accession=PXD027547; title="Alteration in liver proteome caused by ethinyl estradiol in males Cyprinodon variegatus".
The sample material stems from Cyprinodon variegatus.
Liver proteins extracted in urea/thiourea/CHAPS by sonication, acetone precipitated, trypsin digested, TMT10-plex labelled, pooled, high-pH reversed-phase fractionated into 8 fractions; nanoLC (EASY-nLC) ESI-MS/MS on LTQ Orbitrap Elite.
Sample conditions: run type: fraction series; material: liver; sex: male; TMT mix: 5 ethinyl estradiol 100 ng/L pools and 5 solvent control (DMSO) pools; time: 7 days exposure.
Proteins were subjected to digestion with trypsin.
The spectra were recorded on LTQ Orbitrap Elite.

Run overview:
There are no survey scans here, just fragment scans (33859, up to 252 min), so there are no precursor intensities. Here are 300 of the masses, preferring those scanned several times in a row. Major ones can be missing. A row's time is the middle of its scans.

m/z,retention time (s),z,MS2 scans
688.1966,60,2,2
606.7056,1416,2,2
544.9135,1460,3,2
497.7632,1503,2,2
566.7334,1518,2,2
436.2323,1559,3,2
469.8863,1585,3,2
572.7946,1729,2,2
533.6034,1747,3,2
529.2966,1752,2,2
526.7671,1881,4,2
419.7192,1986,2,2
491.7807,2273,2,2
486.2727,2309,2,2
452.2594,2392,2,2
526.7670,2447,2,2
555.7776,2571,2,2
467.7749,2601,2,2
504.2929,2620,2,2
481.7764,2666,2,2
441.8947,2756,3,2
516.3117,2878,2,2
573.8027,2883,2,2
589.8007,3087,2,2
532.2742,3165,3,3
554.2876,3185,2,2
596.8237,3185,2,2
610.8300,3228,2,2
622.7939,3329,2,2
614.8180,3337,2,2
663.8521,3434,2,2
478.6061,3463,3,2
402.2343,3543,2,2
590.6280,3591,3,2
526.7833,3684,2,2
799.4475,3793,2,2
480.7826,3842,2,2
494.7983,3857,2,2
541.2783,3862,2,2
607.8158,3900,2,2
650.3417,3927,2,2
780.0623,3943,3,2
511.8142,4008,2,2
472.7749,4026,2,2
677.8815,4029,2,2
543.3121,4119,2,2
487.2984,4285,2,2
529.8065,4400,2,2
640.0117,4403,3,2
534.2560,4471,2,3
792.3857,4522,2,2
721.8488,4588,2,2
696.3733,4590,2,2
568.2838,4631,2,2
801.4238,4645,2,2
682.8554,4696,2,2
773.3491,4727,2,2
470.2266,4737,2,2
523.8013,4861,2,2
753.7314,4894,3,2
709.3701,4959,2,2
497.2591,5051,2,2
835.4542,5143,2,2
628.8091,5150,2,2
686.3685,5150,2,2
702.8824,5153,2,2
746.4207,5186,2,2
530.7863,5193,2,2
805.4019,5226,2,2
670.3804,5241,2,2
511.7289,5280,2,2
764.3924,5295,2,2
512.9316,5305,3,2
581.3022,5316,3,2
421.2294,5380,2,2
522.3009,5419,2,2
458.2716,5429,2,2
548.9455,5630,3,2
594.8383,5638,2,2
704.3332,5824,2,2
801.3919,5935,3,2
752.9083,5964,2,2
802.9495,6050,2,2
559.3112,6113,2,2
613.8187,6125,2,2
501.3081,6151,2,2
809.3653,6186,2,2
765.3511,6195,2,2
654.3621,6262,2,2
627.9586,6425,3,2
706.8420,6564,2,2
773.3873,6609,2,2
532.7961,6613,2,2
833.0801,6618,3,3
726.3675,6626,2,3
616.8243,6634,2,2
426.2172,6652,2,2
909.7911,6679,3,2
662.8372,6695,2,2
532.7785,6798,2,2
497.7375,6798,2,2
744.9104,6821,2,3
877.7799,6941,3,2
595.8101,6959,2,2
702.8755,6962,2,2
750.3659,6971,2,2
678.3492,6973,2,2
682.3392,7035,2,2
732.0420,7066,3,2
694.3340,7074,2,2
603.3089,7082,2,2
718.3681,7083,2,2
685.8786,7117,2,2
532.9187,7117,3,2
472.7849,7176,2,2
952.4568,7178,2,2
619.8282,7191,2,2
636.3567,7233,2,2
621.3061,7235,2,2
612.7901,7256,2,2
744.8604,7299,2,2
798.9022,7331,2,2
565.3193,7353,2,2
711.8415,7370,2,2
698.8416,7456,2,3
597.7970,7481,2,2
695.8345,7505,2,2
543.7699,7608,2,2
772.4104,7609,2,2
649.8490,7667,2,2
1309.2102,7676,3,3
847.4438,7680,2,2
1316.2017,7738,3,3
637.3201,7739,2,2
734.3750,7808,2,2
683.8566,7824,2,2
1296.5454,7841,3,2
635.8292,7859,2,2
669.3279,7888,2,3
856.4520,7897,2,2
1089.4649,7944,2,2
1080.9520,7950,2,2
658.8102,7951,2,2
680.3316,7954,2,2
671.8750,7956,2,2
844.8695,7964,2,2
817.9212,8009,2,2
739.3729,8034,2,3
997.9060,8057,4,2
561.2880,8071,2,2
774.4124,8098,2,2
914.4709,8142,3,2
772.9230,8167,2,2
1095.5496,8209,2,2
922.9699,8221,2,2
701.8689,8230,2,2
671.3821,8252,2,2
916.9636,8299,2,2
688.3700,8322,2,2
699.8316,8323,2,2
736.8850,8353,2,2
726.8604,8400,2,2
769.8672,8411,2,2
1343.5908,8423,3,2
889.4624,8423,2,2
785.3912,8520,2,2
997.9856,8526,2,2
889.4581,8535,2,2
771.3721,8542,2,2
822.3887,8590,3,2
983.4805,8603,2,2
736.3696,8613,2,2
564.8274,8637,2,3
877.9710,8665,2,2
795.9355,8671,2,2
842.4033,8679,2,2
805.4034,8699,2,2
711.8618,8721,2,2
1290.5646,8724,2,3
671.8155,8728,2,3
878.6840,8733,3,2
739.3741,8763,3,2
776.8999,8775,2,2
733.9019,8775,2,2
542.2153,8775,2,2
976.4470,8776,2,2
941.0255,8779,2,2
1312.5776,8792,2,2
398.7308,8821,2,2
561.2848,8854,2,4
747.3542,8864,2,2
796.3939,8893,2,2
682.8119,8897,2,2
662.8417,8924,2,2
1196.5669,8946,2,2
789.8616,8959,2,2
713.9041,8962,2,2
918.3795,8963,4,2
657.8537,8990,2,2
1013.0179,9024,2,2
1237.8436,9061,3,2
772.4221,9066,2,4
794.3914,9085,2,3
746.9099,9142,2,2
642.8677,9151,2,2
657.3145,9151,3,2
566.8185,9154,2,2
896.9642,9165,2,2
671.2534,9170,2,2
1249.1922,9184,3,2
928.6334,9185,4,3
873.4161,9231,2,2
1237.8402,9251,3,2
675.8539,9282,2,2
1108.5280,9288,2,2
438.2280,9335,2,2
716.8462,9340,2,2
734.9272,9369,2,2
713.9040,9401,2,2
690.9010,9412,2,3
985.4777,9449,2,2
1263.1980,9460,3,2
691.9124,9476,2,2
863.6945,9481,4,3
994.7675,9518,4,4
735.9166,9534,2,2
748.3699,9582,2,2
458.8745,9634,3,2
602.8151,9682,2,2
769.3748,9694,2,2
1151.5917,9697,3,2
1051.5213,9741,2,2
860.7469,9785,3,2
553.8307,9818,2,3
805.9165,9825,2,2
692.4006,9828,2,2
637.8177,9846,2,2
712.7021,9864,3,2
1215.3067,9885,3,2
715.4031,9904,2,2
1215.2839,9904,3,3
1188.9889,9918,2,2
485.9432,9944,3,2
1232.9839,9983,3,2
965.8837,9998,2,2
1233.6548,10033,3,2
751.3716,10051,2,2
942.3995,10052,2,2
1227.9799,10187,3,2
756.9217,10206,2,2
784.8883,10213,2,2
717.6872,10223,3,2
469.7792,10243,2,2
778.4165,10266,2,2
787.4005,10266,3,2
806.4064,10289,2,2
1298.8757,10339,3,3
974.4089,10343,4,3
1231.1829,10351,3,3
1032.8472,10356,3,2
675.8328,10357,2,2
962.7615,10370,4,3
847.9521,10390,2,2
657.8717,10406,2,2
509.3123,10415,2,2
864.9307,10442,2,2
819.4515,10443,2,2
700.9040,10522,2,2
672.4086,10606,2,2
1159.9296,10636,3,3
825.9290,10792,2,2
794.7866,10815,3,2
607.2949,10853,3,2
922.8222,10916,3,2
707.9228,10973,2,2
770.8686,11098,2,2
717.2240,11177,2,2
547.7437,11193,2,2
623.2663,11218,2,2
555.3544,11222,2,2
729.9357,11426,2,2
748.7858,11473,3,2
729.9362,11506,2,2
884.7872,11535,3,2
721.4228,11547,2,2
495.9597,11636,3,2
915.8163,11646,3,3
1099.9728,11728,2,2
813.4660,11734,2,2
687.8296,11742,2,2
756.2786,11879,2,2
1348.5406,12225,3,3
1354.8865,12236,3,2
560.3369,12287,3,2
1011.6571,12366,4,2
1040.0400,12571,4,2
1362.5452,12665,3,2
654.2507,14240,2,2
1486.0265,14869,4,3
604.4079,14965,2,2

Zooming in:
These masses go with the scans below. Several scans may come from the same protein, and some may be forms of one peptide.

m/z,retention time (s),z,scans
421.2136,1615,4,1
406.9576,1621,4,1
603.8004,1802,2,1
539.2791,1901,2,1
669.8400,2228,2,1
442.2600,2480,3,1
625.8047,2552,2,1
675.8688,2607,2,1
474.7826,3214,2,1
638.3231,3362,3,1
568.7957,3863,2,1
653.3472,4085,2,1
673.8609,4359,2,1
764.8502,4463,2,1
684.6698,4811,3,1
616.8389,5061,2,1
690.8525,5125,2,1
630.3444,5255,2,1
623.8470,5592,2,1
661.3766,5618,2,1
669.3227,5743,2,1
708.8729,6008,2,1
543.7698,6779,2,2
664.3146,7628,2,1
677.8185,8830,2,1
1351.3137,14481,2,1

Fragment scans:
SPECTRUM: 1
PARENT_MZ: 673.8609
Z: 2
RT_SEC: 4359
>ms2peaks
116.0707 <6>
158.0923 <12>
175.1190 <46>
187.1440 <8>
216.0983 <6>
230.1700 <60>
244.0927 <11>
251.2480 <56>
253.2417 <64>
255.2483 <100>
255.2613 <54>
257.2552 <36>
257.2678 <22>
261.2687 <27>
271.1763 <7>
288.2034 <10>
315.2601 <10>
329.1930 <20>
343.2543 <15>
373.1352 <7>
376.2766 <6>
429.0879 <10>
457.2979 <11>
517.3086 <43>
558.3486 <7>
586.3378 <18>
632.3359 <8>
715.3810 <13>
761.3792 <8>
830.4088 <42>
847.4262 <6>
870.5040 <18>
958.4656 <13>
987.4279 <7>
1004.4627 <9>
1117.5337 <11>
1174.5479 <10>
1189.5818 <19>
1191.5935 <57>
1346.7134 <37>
Labelled peaks: 175.1190 = y1 +R, 288.2034 = y2 +L, 517.3086 = y4 +QT, 632.3359 = y5 +D, 761.3792 = y6 +E, 1004.4627 = y8 +NE, 343.2543 = b1 +[TMT6plex]-L, 457.2979 = b2 +N, 586.3378 = b3 +E, 715.3810 = b4 +E, 830.4088 = b5 +D, 958.4656 = b6 +Q, 158.0923 = y1-NH3, 271.1763 = y2-NH3, 987.4279 = y8-NH3, 315.2601 = a1, 558.3486 = a3, 1346.7134 = parent, 373.1352 = internal NEE, 230.1700 = intact tag
Top hit: [TMT6plex]-LNEEDQTLR
Confidence in the match: firm
Next best: none
Protein: Dihydrolipoamide acetyltransferase component of pyruvate dehydrogenase complex (A0A3Q2FNH4)

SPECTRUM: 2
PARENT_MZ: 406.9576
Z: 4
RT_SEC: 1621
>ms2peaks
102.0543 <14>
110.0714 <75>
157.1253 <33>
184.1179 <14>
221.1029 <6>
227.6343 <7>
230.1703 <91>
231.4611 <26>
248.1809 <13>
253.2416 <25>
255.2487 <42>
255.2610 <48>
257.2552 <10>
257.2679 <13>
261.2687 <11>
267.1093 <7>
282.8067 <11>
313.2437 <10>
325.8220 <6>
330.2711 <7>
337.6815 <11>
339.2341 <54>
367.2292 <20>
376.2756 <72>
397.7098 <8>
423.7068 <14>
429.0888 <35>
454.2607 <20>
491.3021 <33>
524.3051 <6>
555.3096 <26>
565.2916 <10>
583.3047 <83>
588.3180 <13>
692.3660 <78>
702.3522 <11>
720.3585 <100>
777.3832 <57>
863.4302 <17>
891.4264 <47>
Labelled peaks: 376.2756 = y1 +K[TMT6plex], 491.3021 = y2 +D, 367.2292 = b1 +[TMT6plex]-H, 184.1179 = b1(2+), 454.2607 = b2 +S, 227.6343 = b2(2+), 583.3047 = b3 +E, 720.3585 = b4 +H, 777.3832 = b5 +G, 891.4264 = b6 +N, 588.3180 = y3-NH3, 565.2916 = b3-H2O, 702.3522 = b4-H2O, 339.2341 = a1, 555.3096 = a3, 692.3660 = a4, 863.4302 = a6, 267.1093 = internal EH, 102.0543 = imm. E, 110.0714 = imm. H, 230.1703 = intact tag
Top hit: [TMT6plex]-HSEHGNENDK[TMT6plex]
Confidence in the match: firm
Next best: none
Protein: Basigin (A0A3Q2FJP5)

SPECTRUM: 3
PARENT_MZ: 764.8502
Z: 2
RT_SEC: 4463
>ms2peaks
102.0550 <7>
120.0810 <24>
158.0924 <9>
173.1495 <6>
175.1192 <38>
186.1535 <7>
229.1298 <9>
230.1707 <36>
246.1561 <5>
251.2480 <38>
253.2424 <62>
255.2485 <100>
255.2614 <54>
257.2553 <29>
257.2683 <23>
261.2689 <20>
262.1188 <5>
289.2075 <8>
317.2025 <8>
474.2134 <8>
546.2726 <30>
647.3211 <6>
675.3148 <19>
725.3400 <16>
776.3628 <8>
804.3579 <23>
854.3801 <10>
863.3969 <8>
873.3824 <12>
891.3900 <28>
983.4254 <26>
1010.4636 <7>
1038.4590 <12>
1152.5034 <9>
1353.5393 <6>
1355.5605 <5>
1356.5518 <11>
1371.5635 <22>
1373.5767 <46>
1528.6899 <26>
Labelled peaks: 175.1192 = y1 +R, 246.1561 = y2 +A, 725.3400 = y6, 854.3801 = y7 +E, 983.4254 = y8 +E, 317.2025 = b1 +[TMT6plex]-S, 546.2726 = b3 +ND, 675.3148 = b4 +E, 804.3579 = b5 +E, 891.3900 = b6 +S, 1038.4590 = b7 +F, 1152.5034 = b8 +N, 158.0924 = y1-NH3, 229.1298 = y2-NH3, 474.2134 = y4-NH3, 873.3824 = b6-H2O, 289.2075 = a1, 647.3211 = a4, 776.3628 = a5, 863.3969 = a6, 1010.4636 = a7, 1528.6899 = parent, 102.0550 = imm. E, 120.0810 = imm. F, 230.1707 = intact tag
Top hit: [TMT6plex]-SNDEESFNMAR
Confidence in the match: firm
Next best: none
Protein: Cystathionine beta-synthase (A0A3Q2D3F5)

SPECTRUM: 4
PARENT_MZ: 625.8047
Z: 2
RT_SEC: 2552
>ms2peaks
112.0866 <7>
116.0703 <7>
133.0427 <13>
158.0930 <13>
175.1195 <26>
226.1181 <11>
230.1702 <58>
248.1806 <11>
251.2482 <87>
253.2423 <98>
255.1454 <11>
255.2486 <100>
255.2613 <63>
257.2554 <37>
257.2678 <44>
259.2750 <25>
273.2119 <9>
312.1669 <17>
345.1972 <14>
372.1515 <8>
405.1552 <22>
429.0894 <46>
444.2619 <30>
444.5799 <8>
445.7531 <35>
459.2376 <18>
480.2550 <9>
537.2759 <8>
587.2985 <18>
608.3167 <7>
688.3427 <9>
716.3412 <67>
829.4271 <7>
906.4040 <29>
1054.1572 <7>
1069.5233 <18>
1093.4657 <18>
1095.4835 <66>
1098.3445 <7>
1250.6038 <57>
Labelled peaks: 175.1195 = y1 +R, 906.4040 = y7, 345.1972 = b1 +[TMT6plex]-D, 459.2376 = b2 +N, 587.2985 = b3 +Q, 716.3412 = b4 +E, 829.4271 = b5 +I, 158.0930 = y1-NH3, 405.1552 = y3-NH3, 688.3427 = a4, 1250.6038 = parent, 112.0866 = imm. R-NH3, 133.0427 = imm. C(cam), 230.1702 = intact tag
Top hit: [TMT6plex]-DNQEIC[Carbamidomethyl]SR
Confidence in the match: good
Next best: none
Protein: ArfGAP with FG repeats 2 (A0A3Q2CGK3)

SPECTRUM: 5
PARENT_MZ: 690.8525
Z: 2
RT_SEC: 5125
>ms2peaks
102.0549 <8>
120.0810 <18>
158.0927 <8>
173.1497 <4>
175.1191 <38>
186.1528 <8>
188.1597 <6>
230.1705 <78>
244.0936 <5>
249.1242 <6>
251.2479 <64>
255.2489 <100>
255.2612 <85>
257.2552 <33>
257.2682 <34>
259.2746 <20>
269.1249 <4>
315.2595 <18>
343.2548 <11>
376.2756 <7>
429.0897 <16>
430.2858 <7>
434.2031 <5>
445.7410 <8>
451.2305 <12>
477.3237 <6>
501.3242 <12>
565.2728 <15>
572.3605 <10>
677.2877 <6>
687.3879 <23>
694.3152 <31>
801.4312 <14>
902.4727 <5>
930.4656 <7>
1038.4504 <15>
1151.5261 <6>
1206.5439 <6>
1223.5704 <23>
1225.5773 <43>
Labelled peaks: 175.1191 = y1 +R, 451.2305 = y3 +FE, 694.3152 = y5 +NE, 1038.4504 = y9, 343.2548 = b1 +[TMT6plex]-I, 430.2858 = b2 +S, 501.3242 = b3 +A, 572.3605 = b4 +A, 687.3879 = b5 +D, 801.4312 = b6 +N, 930.4656 = b7 +E, 158.0927 = y1-NH3, 434.2031 = y3-NH3, 677.2877 = y5-NH3, 315.2595 = a1, 902.4727 = a7, 102.0549 = imm. E, 120.0810 = imm. F, 230.1705 = intact tag
Top hit: [TMT6plex]-ISAADNEFER
Confidence in the match: firm
Next best: none
Protein: Protein transport protein Sec31A (A0A3Q2GPF0)

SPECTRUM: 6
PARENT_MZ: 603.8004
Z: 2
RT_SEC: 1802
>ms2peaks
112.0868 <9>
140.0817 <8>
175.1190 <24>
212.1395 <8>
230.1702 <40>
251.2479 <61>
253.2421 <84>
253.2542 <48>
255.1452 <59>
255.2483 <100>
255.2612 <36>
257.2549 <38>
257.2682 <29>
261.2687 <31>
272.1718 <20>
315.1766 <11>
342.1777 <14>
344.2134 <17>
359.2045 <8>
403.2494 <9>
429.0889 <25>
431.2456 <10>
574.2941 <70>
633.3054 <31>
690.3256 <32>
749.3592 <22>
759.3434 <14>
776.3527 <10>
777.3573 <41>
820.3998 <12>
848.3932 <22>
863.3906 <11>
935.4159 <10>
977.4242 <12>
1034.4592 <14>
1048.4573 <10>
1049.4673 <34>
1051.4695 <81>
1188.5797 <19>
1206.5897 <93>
Labelled peaks: 175.1190 = y1 +R, 272.1718 = y2 +P, 359.2045 = y3 +S, 574.2941 = y6 +GSA, 776.3527 = y8 +SD, 863.3906 = y9 +S, 344.2134 = b1 +[TMT6plex]-N, 431.2456 = b2 +S, 633.3054 = b4 +SD, 690.3256 = b5 +G, 777.3573 = b6 +S, 848.3932 = b7 +A, 255.1452 = y2-NH3, 342.1777 = y3-NH3, 759.3434 = b6-H2O, 403.2494 = a2, 749.3592 = a6, 820.3998 = a7, 1206.5897 = parent, 112.0868 = imm. R-NH3, 230.1702 = intact tag
Top hit: [TMT6plex]-NSSDGSASPR
Confidence in the match: firm
Next best: none
Protein: Protein LYRIC-like (A0A3Q2EIF1)

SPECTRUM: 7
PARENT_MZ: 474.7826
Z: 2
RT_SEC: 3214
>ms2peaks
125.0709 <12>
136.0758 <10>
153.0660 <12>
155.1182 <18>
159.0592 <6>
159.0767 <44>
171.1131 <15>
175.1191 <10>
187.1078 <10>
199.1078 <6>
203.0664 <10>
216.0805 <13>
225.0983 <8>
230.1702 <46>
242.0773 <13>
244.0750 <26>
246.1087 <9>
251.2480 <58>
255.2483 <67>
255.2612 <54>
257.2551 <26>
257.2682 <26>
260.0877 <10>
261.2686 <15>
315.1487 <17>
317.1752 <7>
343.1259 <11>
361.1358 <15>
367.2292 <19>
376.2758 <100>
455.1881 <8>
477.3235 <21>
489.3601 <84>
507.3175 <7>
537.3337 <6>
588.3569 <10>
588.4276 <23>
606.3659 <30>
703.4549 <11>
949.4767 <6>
Labelled peaks: 376.2758 = y1 +K[TMT6plex], 489.3601 = y2 +L, 588.4276 = y3 +V, 703.4549 = y4 +D, 159.0767 = b2 +TG, 246.1087 = b3 +S, 361.1358 = b4 +D, 343.1259 = b4-H2O, 242.0773 = internal GSD-H2O, 260.0877 = internal GSD, 230.1702 = intact tag
Top hit: TGSDVLK[TMT6plex]
Confidence in the match: firm
Next best: none
Protein: (S)-2-hydroxy-acid oxidase (A0A3Q2FQI3)

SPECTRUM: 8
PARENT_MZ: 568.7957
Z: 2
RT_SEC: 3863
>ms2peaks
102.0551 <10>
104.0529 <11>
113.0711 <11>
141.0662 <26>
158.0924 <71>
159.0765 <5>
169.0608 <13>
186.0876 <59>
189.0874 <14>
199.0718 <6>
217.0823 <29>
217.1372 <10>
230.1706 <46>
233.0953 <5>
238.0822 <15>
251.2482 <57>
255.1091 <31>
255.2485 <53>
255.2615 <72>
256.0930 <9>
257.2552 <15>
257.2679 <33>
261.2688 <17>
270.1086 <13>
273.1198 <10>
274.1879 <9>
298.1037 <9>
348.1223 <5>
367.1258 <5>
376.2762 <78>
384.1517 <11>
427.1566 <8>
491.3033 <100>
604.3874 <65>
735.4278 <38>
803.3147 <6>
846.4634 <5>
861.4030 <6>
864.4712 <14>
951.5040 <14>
Labelled peaks: 376.2762 = y1 +K[TMT6plex], 491.3033 = y2 +D, 604.3874 = y3 +I, 735.4278 = y4 +M, 864.4712 = y5 +E, 951.5040 = y6 +S, 186.0876 = b2 +NA, 273.1198 = b3 +S, 846.4634 = y5-H2O, 169.0608 = b2-NH3, 255.1091 = b3-H2O, 256.0930 = b3-NH3, 384.1517 = b4-H2O, 158.0924 = a2, 141.0662 = internal AS-H2O, 159.0765 = internal AS, 189.0874 = internal SE-CO, 199.0718 = internal SE-H2O, 217.0823 = internal SE, 348.1223 = internal SEM, 102.0551 = imm. E, 104.0529 = imm. M, 230.1706 = intact tag
Top hit: NASEMIDK[TMT6plex]
Confidence in the match: firm
Next best: none
Protein: ATP synthase subunit gamma (A0A3Q2DDK9)

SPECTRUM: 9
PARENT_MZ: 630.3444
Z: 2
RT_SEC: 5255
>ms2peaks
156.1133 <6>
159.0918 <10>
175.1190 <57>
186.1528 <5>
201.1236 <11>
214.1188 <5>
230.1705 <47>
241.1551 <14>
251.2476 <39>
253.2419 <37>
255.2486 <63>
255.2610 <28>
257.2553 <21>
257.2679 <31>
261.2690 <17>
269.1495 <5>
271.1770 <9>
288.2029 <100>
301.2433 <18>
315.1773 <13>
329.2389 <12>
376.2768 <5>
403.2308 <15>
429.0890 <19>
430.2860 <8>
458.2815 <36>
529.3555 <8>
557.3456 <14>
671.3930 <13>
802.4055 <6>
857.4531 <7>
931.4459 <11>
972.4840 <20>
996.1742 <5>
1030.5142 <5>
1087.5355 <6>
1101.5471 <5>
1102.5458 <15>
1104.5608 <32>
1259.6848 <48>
Labelled peaks: 175.1190 = y1 +R, 288.2029 = y2 +L, 403.2308 = y3 +D, 802.4055 = y7, 931.4459 = y8 +E, 329.2389 = b1 +[TMT6plex]-V, 458.2815 = b2 +E, 557.3456 = b3 +V, 671.3930 = b4 +N, 857.4531 = b6 +AD, 972.4840 = b7 +D, 271.1770 = y2-NH3, 301.2433 = a1, 430.2860 = a2, 529.3555 = a3, 1259.6848 = parent, 214.1188 = internal VN, 230.1705 = intact tag
Top hit: [TMT6plex]-VEVNADDLR
Confidence in the match: firm
Next best: none
Protein: DNA helicase (A0A3Q2DM14)

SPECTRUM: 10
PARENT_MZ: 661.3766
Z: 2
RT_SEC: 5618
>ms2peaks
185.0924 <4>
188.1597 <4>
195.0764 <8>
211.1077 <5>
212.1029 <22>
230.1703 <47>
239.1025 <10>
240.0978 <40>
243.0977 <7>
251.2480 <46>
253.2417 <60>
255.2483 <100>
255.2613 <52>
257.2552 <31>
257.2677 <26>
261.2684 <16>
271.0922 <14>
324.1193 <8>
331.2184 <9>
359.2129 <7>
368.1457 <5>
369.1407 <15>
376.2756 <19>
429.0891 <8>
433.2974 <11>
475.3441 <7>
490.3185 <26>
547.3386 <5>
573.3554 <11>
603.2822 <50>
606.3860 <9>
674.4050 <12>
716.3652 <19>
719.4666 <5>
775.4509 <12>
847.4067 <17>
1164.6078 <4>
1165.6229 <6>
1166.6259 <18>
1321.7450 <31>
Labelled peaks: 376.2756 = y1 +K[TMT6plex], 475.3441 = y2 +V, 606.3860 = y3 +M, 719.4666 = y4 +I, 359.2129 = b1 +[TMT6plex]-E, 603.2822 = b3 +ED, 716.3652 = b4 +I, 847.4067 = b5 +M, 331.2184 = a1, 1321.7450 = parent, 230.1703 = intact tag
Top hit: [TMT6plex]-EEDIMVK[TMT6plex]
Confidence in the match: firm
Next best: none
Protein: Cystathionine beta-synthase (A0A3Q2D3F5)

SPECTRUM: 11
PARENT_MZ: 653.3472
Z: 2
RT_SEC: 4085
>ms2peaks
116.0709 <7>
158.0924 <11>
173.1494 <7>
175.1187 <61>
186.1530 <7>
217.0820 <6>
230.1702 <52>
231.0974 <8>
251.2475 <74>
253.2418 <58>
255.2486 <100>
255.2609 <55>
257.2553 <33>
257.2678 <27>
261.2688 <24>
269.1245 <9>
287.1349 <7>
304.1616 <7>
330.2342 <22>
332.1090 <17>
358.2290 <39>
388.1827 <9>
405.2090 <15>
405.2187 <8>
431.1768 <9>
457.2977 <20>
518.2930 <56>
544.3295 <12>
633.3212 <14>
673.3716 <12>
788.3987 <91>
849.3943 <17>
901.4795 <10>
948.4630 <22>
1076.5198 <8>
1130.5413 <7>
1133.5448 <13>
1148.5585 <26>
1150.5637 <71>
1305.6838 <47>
Labelled peaks: 175.1187 = y1 +R, 304.1616 = y2 +E, 405.2090 = y3 +T, 518.2930 = y4 +L, 633.3212 = y5 +D, 849.3943 = y7 +SE, 948.4630 = y8 +V, 358.2290 = b1 +[TMT6plex]-Q, 457.2977 = b2 +V, 544.3295 = b3 +S, 673.3716 = b4 +E, 788.3987 = b5 +D, 901.4795 = b6 +L, 158.0924 = y1-NH3, 287.1349 = y2-NH3, 388.1827 = y3-NH3, 330.2342 = a1, 1305.6838 = parent, 332.1090 = internal SED, 431.1768 = internal VSED, 230.1702 = intact tag
Top hit: [TMT6plex]-QVSEDLTER
Confidence in the match: firm
Next best: none
Protein: Prohibitin (A0A3Q2CWN5)

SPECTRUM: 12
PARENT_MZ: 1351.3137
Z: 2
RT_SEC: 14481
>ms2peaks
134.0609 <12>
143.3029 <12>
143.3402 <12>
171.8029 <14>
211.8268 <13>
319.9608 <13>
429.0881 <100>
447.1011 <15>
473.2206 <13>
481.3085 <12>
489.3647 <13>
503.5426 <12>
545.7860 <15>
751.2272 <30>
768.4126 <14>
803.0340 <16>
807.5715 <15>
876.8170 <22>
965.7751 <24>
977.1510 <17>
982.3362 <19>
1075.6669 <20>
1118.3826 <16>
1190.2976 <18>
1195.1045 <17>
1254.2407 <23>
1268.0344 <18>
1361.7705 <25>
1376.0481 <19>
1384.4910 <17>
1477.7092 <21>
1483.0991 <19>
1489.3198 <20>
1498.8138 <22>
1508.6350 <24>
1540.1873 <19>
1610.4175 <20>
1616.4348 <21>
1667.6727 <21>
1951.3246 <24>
Labelled peaks: no ion series assigned
Top hit: no confident match

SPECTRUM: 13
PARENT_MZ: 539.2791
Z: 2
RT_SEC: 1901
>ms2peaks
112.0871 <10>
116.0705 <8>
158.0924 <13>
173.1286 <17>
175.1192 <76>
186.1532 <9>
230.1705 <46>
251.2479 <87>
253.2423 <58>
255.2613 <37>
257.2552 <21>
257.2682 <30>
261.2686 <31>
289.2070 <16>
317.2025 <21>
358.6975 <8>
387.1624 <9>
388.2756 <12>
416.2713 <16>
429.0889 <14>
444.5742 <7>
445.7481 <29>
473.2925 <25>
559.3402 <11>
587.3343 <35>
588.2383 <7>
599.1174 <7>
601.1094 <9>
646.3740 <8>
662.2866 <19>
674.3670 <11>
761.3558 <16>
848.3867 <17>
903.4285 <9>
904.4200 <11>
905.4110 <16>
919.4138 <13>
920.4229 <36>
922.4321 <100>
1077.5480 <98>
Labelled peaks: 175.1192 = y1 +R, 662.2866 = y6, 761.3558 = y7 +V, 317.2025 = b1 +[TMT6plex]-S, 416.2713 = b2 +V, 473.2925 = b3 +G, 587.3343 = b4 +N, 674.3670 = b5 +S, 158.0924 = y1-NH3, 387.1624 = y3-NH3, 588.2383 = y5-NH3, 289.2070 = a1, 388.2756 = a2, 559.3402 = a4, 646.3740 = a5, 1077.5480 = parent, 112.0871 = imm. R-NH3, 230.1705 = intact tag
Top hit: [TMT6plex]-SVGNSNDR
Confidence in the match: firm
Next best: none
Protein: Caspase-6 (A0A3Q2DMY8)

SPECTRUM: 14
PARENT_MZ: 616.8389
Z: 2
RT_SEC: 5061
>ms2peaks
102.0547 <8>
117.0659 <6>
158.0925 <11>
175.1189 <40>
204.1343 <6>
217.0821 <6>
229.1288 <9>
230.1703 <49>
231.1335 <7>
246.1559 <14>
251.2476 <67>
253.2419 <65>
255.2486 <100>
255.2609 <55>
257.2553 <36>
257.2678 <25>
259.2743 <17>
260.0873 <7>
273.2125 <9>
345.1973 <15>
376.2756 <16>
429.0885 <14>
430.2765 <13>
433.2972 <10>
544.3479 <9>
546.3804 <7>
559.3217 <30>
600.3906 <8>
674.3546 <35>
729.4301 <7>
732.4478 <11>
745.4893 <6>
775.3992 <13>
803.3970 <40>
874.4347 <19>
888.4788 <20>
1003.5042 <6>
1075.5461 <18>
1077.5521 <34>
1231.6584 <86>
Labelled peaks: 175.1189 = y1 +R, 246.1559 = y2 +A, 430.2765 = y4 +AI, 775.3992 = y7 +TDE, 888.4788 = y8 +L, 345.1973 = b1 +[TMT6plex]-D, 674.3546 = b4 +LTD, 803.3970 = b5 +E, 874.4347 = b6 +A, 158.0925 = y1-NH3, 229.1288 = y2-NH3, 102.0547 = imm. E, 230.1703 = intact tag
Top hit: [TMT6plex]-DLTDEAIAR
Confidence in the match: firm
Next best: none
Protein: Vacuolar protein sorting-associated protein 16 homolog (A0A3Q2DD98)

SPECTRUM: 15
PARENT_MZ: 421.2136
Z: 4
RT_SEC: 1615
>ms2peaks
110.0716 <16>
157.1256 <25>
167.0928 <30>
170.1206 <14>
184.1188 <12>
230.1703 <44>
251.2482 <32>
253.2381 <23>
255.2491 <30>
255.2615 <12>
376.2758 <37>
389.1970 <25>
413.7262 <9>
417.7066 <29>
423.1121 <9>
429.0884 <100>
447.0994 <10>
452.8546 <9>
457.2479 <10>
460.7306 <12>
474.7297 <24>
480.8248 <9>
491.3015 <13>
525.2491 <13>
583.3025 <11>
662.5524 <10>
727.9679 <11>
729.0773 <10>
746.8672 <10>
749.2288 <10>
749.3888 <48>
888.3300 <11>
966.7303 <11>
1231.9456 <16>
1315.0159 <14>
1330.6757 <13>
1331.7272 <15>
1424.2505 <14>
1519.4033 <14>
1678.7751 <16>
Relative to scan 2, the neutral mass is about 57.02 Da heavier. The peaks in common include scan 2's b1(2+), b3, y1 and y2.
Labelled peaks: 376.2758 = y1 +K[TMT6plex], 491.3015 = y2 +D, 184.1188 = b1(2+) +[TMT6plex]-H, 583.3025 = b3 +SE, 389.1970 = b4(2+) +H[Carbamidomethyl], 417.7066 = b5(2+) +G, 474.7297 = b6(2+) +N, 110.0716 = imm. H, 230.1703 = intact tag
Top hit: [TMT6plex]-HSEH[Carbamidomethyl]GNENDK[TMT6plex]
Confidence in the match: fair
Next best: none
Protein: Basigin (A0A3Q2FJP5), if the peptide is right

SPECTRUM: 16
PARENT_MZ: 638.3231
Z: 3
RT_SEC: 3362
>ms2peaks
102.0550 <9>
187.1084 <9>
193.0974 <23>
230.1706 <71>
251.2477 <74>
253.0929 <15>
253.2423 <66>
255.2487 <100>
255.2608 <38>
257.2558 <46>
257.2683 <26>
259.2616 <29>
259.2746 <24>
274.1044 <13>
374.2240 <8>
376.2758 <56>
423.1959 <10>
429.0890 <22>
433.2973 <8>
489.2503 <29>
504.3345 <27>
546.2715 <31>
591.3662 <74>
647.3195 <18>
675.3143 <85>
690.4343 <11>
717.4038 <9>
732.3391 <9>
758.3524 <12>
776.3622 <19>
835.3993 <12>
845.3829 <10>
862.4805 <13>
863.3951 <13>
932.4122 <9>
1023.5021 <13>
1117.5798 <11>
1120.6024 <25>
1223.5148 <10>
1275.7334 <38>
Labelled peaks: 376.2758 = y1 +K[TMT6plex], 504.3345 = y2 +Q, 591.3662 = y3 +S, 690.4343 = y4 +V, 862.4805 = y6 +GD, 374.2240 = b2 +[TMT6plex]-SG, 489.2503 = b3 +D, 546.2715 = b4 +G, 675.3143 = b5 +E, 776.3622 = b6 +T, 863.3951 = b7 +S, 1223.5148 = b11, 758.3524 = b6-H2O, 845.3829 = b7-H2O, 932.4122 = b8-H2O, 647.3195 = a5, 835.3993 = a7, 274.1044 = internal TGD, 102.0550 = imm. E, 230.1706 = intact tag
Top hit: [TMT6plex]-SGDGETSSTGDVSQK[TMT6plex]
Confidence in the match: firm
Next best: none
Protein: Single-stranded DNA binding protein 1 (A0A3Q2D3D5)

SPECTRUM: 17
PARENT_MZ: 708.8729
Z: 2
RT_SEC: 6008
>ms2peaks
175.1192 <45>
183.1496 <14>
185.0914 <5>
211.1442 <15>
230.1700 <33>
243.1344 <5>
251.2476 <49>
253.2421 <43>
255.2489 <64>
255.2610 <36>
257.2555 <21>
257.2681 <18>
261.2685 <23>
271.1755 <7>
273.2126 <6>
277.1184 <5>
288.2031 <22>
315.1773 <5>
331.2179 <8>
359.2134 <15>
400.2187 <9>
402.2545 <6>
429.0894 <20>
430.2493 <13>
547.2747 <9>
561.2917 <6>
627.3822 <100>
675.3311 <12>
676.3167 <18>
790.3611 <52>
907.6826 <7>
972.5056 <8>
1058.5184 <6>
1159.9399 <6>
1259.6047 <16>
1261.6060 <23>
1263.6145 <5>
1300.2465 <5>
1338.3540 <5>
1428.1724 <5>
Labelled peaks: 175.1192 = y1 +R, 627.3822 = y5, 359.2134 = b1 +[TMT6plex]-E, 430.2493 = b2 +A, 561.2917 = b3 +M, 675.3311 = b4 +N, 790.3611 = b5 +D, 400.2187 = y3-NH3, 331.2179 = a1, 402.2545 = a2, 230.1700 = intact tag
Top hit: [TMT6plex]-EAMNDPLLER
Confidence in the match: good
Next best: none
Protein: ATP-dependent RNA helicase DHX15 (A0A3Q2CVB0)

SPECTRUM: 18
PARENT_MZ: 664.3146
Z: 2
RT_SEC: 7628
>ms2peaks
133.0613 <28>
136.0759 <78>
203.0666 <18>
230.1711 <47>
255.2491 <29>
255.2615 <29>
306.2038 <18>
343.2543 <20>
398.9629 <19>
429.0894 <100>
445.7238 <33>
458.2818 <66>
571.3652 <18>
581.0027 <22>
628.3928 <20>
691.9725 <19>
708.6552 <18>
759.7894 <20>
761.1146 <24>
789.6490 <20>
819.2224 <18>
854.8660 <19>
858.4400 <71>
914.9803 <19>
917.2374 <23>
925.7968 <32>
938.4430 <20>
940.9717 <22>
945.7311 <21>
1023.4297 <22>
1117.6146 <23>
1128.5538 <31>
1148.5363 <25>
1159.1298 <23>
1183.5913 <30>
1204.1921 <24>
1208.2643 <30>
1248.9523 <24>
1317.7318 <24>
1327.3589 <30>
Labelled peaks: 133.0613 = y1 +N, 343.2543 = b1 +[TMT6plex]-L, 458.2818 = b2 +D, 571.3652 = b3 +L, 628.3928 = b4 +G, 858.4400 = b6 +DD, 203.0666 = y2-NH3, 136.0759 = imm. Y, 230.1711 = intact tag
Top hit: [TMT6plex]-LDLGDDYSSN
Confidence in the match: firm
Next best: none
Protein: ATP-dependent RNA helicase DHX15 (A0A3Q2CVB0)

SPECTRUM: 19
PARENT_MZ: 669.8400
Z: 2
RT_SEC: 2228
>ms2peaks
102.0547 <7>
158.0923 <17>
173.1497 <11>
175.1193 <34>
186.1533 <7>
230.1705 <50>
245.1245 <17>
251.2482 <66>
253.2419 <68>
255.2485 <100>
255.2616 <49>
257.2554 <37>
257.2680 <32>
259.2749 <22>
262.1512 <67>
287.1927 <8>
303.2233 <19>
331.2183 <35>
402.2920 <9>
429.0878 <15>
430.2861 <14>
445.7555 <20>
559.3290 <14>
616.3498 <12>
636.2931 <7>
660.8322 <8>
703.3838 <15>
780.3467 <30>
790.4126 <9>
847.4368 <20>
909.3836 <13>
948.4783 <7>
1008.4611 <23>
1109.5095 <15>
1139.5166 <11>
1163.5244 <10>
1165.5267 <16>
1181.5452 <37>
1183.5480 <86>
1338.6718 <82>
Labelled peaks: 175.1193 = y1 +R, 262.1512 = y2 +S, 636.2931 = y6, 780.3467 = y8 +GS, 909.3836 = y9 +E, 1008.4611 = y10 +V, 331.2183 = b1 +[TMT6plex]-T, 430.2861 = b2 +V, 559.3290 = b3 +E, 616.3498 = b4 +G, 703.3838 = b5 +S, 790.4126 = b6 +S, 847.4368 = b7 +G, 948.4783 = b8 +T, 158.0923 = y1-NH3, 245.1245 = y2-NH3, 303.2233 = a1, 402.2920 = a2, 660.8322 = parent-H2O(2+), 1338.6718 = parent, 102.0547 = imm. E, 230.1705 = intact tag
Top hit: [TMT6plex]-TVEGSSGTESR
Confidence in the match: firm
Next best: none
Protein: Myotubularin related protein 6 (A0A3Q2DPX0)

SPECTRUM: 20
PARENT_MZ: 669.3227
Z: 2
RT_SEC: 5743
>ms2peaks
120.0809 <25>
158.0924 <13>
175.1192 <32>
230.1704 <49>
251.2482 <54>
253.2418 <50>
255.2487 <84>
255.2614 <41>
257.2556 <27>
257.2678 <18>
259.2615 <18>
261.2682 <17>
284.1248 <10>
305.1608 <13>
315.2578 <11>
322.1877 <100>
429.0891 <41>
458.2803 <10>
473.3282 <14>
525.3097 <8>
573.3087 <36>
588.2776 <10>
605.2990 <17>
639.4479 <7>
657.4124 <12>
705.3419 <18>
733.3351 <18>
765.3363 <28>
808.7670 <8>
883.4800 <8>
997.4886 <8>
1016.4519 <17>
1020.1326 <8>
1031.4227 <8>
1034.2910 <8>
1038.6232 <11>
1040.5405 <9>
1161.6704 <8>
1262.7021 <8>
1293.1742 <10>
Labelled peaks: 175.1192 = y1 +R, 322.1877 = y2 +F, 605.2990 = y5 +PAD, 765.3363 = y6 +C[Carbamidomethyl], 458.2803 = b2 +[TMT6plex]-LD, 573.3087 = b3 +D, 733.3351 = b4 +C[Carbamidomethyl], 1016.4519 = b7 +PAD, 158.0924 = y1-NH3, 305.1608 = y2-NH3, 588.2776 = y5-NH3, 315.2578 = a1, 705.3419 = a4, 284.1248 = internal PAD, 120.0809 = imm. F, 230.1704 = intact tag
Top hit: [TMT6plex]-LDDC[Carbamidomethyl]PADFR
Confidence in the match: firm
Next best: none
Protein: DIS3-like exonuclease 2 (dis3l2, A0A3Q2EFZ4)

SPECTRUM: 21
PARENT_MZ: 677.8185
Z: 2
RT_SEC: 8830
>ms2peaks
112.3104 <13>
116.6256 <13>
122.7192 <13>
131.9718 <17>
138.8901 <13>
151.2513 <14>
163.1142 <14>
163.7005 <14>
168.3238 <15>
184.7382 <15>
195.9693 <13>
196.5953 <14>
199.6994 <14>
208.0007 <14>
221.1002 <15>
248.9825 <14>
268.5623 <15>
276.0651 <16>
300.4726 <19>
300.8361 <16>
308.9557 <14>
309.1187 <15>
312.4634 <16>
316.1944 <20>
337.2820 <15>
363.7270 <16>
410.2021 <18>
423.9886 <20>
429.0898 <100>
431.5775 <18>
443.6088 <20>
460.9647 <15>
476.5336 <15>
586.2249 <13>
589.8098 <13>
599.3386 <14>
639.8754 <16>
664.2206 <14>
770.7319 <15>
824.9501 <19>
Labelled peaks: no ion series assigned
Top hit: unassigned

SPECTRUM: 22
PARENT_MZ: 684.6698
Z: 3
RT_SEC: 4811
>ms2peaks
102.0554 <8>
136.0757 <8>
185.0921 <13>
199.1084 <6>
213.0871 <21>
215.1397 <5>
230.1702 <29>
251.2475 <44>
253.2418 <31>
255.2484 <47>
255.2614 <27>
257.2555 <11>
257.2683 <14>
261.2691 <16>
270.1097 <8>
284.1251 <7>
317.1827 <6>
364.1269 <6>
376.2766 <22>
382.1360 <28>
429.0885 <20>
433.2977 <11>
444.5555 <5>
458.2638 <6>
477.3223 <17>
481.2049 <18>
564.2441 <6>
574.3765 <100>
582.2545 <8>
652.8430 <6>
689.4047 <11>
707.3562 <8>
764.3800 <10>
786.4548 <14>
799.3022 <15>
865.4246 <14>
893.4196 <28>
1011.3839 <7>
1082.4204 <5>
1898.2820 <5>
Labelled peaks: 376.2766 = y1 +K[TMT6plex], 477.3223 = y2 +T, 574.3765 = y3 +P, 689.4047 = y4 +D, 786.4548 = y5 +P, 382.1360 = b3 +EDH, 481.2049 = b4 +V, 582.2545 = b5 +T, 799.3022 = b7 +C[Carbamidomethyl]G, 1011.3839 = b9 +PD, 1082.4204 = b10 +A, 364.1269 = b3-H2O, 564.2441 = b5-H2O, 102.0554 = a1, 270.1097 = internal GPD, 284.1251 = internal PDA, 230.1702 = intact tag
Top hit: EDHVTC[Carbamidomethyl]GPDALAPDPTK[TMT6plex]
Confidence in the match: firm
Next best: none
Protein: Presequence protease, mitochondrial (A0A3Q2GDE1)

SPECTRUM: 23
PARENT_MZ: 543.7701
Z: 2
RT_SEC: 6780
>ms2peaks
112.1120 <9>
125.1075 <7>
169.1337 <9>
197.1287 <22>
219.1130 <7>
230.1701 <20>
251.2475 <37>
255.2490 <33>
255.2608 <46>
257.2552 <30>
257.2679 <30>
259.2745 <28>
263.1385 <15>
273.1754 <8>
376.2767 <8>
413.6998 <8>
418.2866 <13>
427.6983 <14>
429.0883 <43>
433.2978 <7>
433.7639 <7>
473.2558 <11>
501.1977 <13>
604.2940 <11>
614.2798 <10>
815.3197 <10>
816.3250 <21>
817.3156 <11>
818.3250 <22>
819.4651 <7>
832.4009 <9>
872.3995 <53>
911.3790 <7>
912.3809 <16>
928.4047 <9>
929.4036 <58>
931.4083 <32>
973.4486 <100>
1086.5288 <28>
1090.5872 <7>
Labelled peaks: no ion series assigned
Top hit: unassigned

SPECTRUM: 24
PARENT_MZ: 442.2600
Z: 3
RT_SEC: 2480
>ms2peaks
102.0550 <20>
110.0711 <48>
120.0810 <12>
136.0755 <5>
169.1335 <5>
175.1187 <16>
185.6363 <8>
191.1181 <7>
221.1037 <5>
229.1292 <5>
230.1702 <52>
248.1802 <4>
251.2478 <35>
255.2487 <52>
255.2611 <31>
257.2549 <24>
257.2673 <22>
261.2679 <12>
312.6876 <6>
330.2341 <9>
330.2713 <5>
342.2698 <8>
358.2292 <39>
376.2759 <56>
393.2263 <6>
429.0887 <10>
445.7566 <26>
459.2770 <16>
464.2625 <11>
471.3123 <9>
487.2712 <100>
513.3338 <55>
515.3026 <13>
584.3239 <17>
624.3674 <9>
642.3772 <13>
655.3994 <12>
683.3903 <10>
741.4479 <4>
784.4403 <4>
Labelled peaks: 376.2759 = y1 +K[TMT6plex], 513.3338 = y2 +H, 642.3772 = y3 +E, 741.4479 = y4 +V, 358.2292 = b1 +[TMT6plex]-Q, 487.2712 = b2 +E, 584.3239 = b3 +P, 683.3903 = b4 +V, 624.3674 = y3-H2O, 312.6876 = y3-H2O(2+), 330.2341 = a1, 459.2770 = a2, 655.3994 = a4, 102.0550 = imm. E, 110.0711 = imm. H, 230.1702 = intact tag
Top hit: [TMT6plex]-QEPVEHK[TMT6plex]
Confidence in the match: good
Next best: none
Protein: Si:ch73-91k6.2 (A0A3Q2CJS9)

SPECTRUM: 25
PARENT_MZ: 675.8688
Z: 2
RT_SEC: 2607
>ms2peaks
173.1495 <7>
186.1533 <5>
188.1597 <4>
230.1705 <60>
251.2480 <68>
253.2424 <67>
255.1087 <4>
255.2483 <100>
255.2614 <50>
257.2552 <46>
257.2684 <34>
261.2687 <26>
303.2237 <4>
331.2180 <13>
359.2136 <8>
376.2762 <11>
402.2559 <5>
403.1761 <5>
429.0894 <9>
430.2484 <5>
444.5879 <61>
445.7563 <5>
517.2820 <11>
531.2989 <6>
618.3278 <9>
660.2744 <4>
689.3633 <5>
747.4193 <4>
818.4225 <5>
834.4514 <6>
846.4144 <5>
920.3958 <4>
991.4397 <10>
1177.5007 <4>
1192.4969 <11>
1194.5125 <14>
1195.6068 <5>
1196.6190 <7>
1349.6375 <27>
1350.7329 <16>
Labelled peaks: 376.2762 = y1 +K[TMT6plex], 747.4193 = y6, 834.4514 = y7 +S, 331.2180 = b1 +[TMT6plex]-T, 402.2559 = b2 +A, 517.2820 = b3 +D, 846.4144 = b8, 303.2237 = a1, 818.4225 = a8, 1350.7329 = parent, 230.1705 = intact tag
Top hit: [TMT6plex]-TADSGGGAEK[TMT6plex]
Confidence in the match: good
Next best: none
Protein: DNA helicase (A0A3Q2DM14)

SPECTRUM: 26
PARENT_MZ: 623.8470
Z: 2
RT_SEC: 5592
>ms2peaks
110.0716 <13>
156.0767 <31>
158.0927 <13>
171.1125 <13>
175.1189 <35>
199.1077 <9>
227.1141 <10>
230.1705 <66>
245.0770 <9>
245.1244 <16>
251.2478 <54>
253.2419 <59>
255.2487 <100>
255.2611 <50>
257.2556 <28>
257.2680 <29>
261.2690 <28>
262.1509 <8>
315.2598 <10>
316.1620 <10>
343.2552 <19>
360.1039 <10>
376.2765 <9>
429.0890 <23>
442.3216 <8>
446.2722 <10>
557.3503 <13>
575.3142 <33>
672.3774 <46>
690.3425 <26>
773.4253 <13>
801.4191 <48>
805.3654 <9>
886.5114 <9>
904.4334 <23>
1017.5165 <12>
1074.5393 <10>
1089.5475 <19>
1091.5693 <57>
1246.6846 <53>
Labelled peaks: 175.1189 = y1 +R, 262.1509 = y2 +S, 446.2722 = y4 +LA, 575.3142 = y5 +E, 690.3425 = y6 +D, 805.3654 = y7 +D, 904.4334 = y8 +V, 343.2552 = b1 +[TMT6plex]-L, 442.3216 = b2 +V, 557.3503 = b3 +D, 672.3774 = b4 +D, 801.4191 = b5 +E, 158.0927 = y1-NH3, 245.1244 = y2-NH3, 316.1620 = y3-NH3, 315.2598 = a1, 773.4253 = a5, 1246.6846 = parent, 360.1039 = internal DDE, 230.1705 = intact tag
Top hit: [TMT6plex]-LVDDELASR
Confidence in the match: firm
Next best: none
Protein: Dihydrolipoamide acetyltransferase component of pyruvate dehydrogenase complex (A0A3Q2FNH4)

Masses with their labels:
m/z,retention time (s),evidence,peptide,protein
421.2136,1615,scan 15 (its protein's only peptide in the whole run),[TMT6plex]-HSEH[Carbamidomethyl]GNENDK[TMT6plex] (uncertain),"Basigin (A0A3Q2FJP5), if the peptide is right (rests on one peptide)"
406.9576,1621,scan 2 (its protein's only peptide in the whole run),[TMT6plex]-HSEHGNENDK[TMT6plex],Basigin (A0A3Q2FJP5) (rests on one peptide)
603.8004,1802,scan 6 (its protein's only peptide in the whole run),[TMT6plex]-NSSDGSASPR,Protein LYRIC-like (A0A3Q2EIF1) (rests on one peptide)
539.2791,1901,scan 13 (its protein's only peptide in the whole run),[TMT6plex]-SVGNSNDR,Caspase-6 (A0A3Q2DMY8) (rests on one peptide)
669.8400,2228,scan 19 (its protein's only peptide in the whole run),[TMT6plex]-TVEGSSGTESR,Myotubularin related protein 6 (A0A3Q2DPX0) (rests on one peptide)
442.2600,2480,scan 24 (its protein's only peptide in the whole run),[TMT6plex]-QEPVEHK[TMT6plex],Si:ch73-91k6.2 (A0A3Q2CJS9) (rests on one peptide)
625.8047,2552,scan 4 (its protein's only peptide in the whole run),[TMT6plex]-DNQEIC[Carbamidomethyl]SR,ArfGAP with FG repeats 2 (A0A3Q2CGK3) (rests on one peptide)
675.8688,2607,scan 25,[TMT6plex]-TADSGGGAEK[TMT6plex],DNA helicase (A0A3Q2DM14)
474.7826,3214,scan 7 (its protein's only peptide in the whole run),TGSDVLK[TMT6plex],(S)-2-hydroxy-acid oxidase (A0A3Q2FQI3) (rests on one peptide)
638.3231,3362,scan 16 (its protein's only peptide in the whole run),[TMT6plex]-SGDGETSSTGDVSQK[TMT6plex],Single-stranded DNA binding protein 1 (A0A3Q2D3D5) (rests on one peptide)
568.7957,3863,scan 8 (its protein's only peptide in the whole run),NASEMIDK[TMT6plex],ATP synthase subunit gamma (A0A3Q2DDK9) (rests on one peptide)
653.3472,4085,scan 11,[TMT6plex]-QVSEDLTER,Prohibitin (A0A3Q2CWN5)
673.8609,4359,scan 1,[TMT6plex]-LNEEDQTLR,Dihydrolipoamide acetyltransferase component of pyruvate dehydrogenase complex (A0A3Q2FNH4)
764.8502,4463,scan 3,[TMT6plex]-SNDEESFNMAR,Cystathionine beta-synthase (A0A3Q2D3F5)
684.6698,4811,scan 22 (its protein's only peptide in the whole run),EDHVTC[Carbamidomethyl]GPDALAPDPTK[TMT6plex],"Presequence protease, mitochondrial (A0A3Q2GDE1) (rests on one peptide)"
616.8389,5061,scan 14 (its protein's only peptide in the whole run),[TMT6plex]-DLTDEAIAR,Vacuolar protein sorting-associated protein 16 homolog (A0A3Q2DD98) (rests on one peptide)
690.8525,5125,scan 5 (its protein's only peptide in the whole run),[TMT6plex]-ISAADNEFER,Protein transport protein Sec31A (A0A3Q2GPF0) (rests on one peptide)
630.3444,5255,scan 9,[TMT6plex]-VEVNADDLR,DNA helicase (A0A3Q2DM14)
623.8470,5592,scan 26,[TMT6plex]-LVDDELASR,Dihydrolipoamide acetyltransferase component of pyruvate dehydrogenase complex (A0A3Q2FNH4)
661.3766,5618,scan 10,[TMT6plex]-EEDIMVK[TMT6plex],Cystathionine beta-synthase (A0A3Q2D3F5)
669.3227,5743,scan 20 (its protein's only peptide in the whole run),[TMT6plex]-LDDC[Carbamidomethyl]PADFR,dis3l2 (rests on one peptide)
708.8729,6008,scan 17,[TMT6plex]-EAMNDPLLER,ATP-dependent RNA helicase DHX15 (A0A3Q2CVB0)
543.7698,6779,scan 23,unlabelled,-
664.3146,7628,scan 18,[TMT6plex]-LDLGDDYSSN,ATP-dependent RNA helicase DHX15 (A0A3Q2CVB0)
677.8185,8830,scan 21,unlabelled,-
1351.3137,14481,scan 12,unlabelled,-

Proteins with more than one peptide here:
- Scans 1 and 26: 2 peptides of Dihydrolipoamide acetyltransferase component of pyruvate dehydrogenase complex (A0A3Q2FNH4). These scans cover residues 442-450 and 465-473 of its 491 residues.
- Scans 3 and 10: 2 peptides of Cystathionine beta-synthase (A0A3Q2D3F5). These scans cover residues 350-360 and 423-429 of its 584 residues.
- Scans 9 and 25: 2 peptides of DNA helicase (A0A3Q2DM14). These scans cover residues 558-567 and 571-579 of its 624 residues.
- Scans 17 and 18: 2 peptides of ATP-dependent RNA helicase DHX15 (A0A3Q2CVB0). These scans cover residues 7-16 and 211-220 of its 762 residues.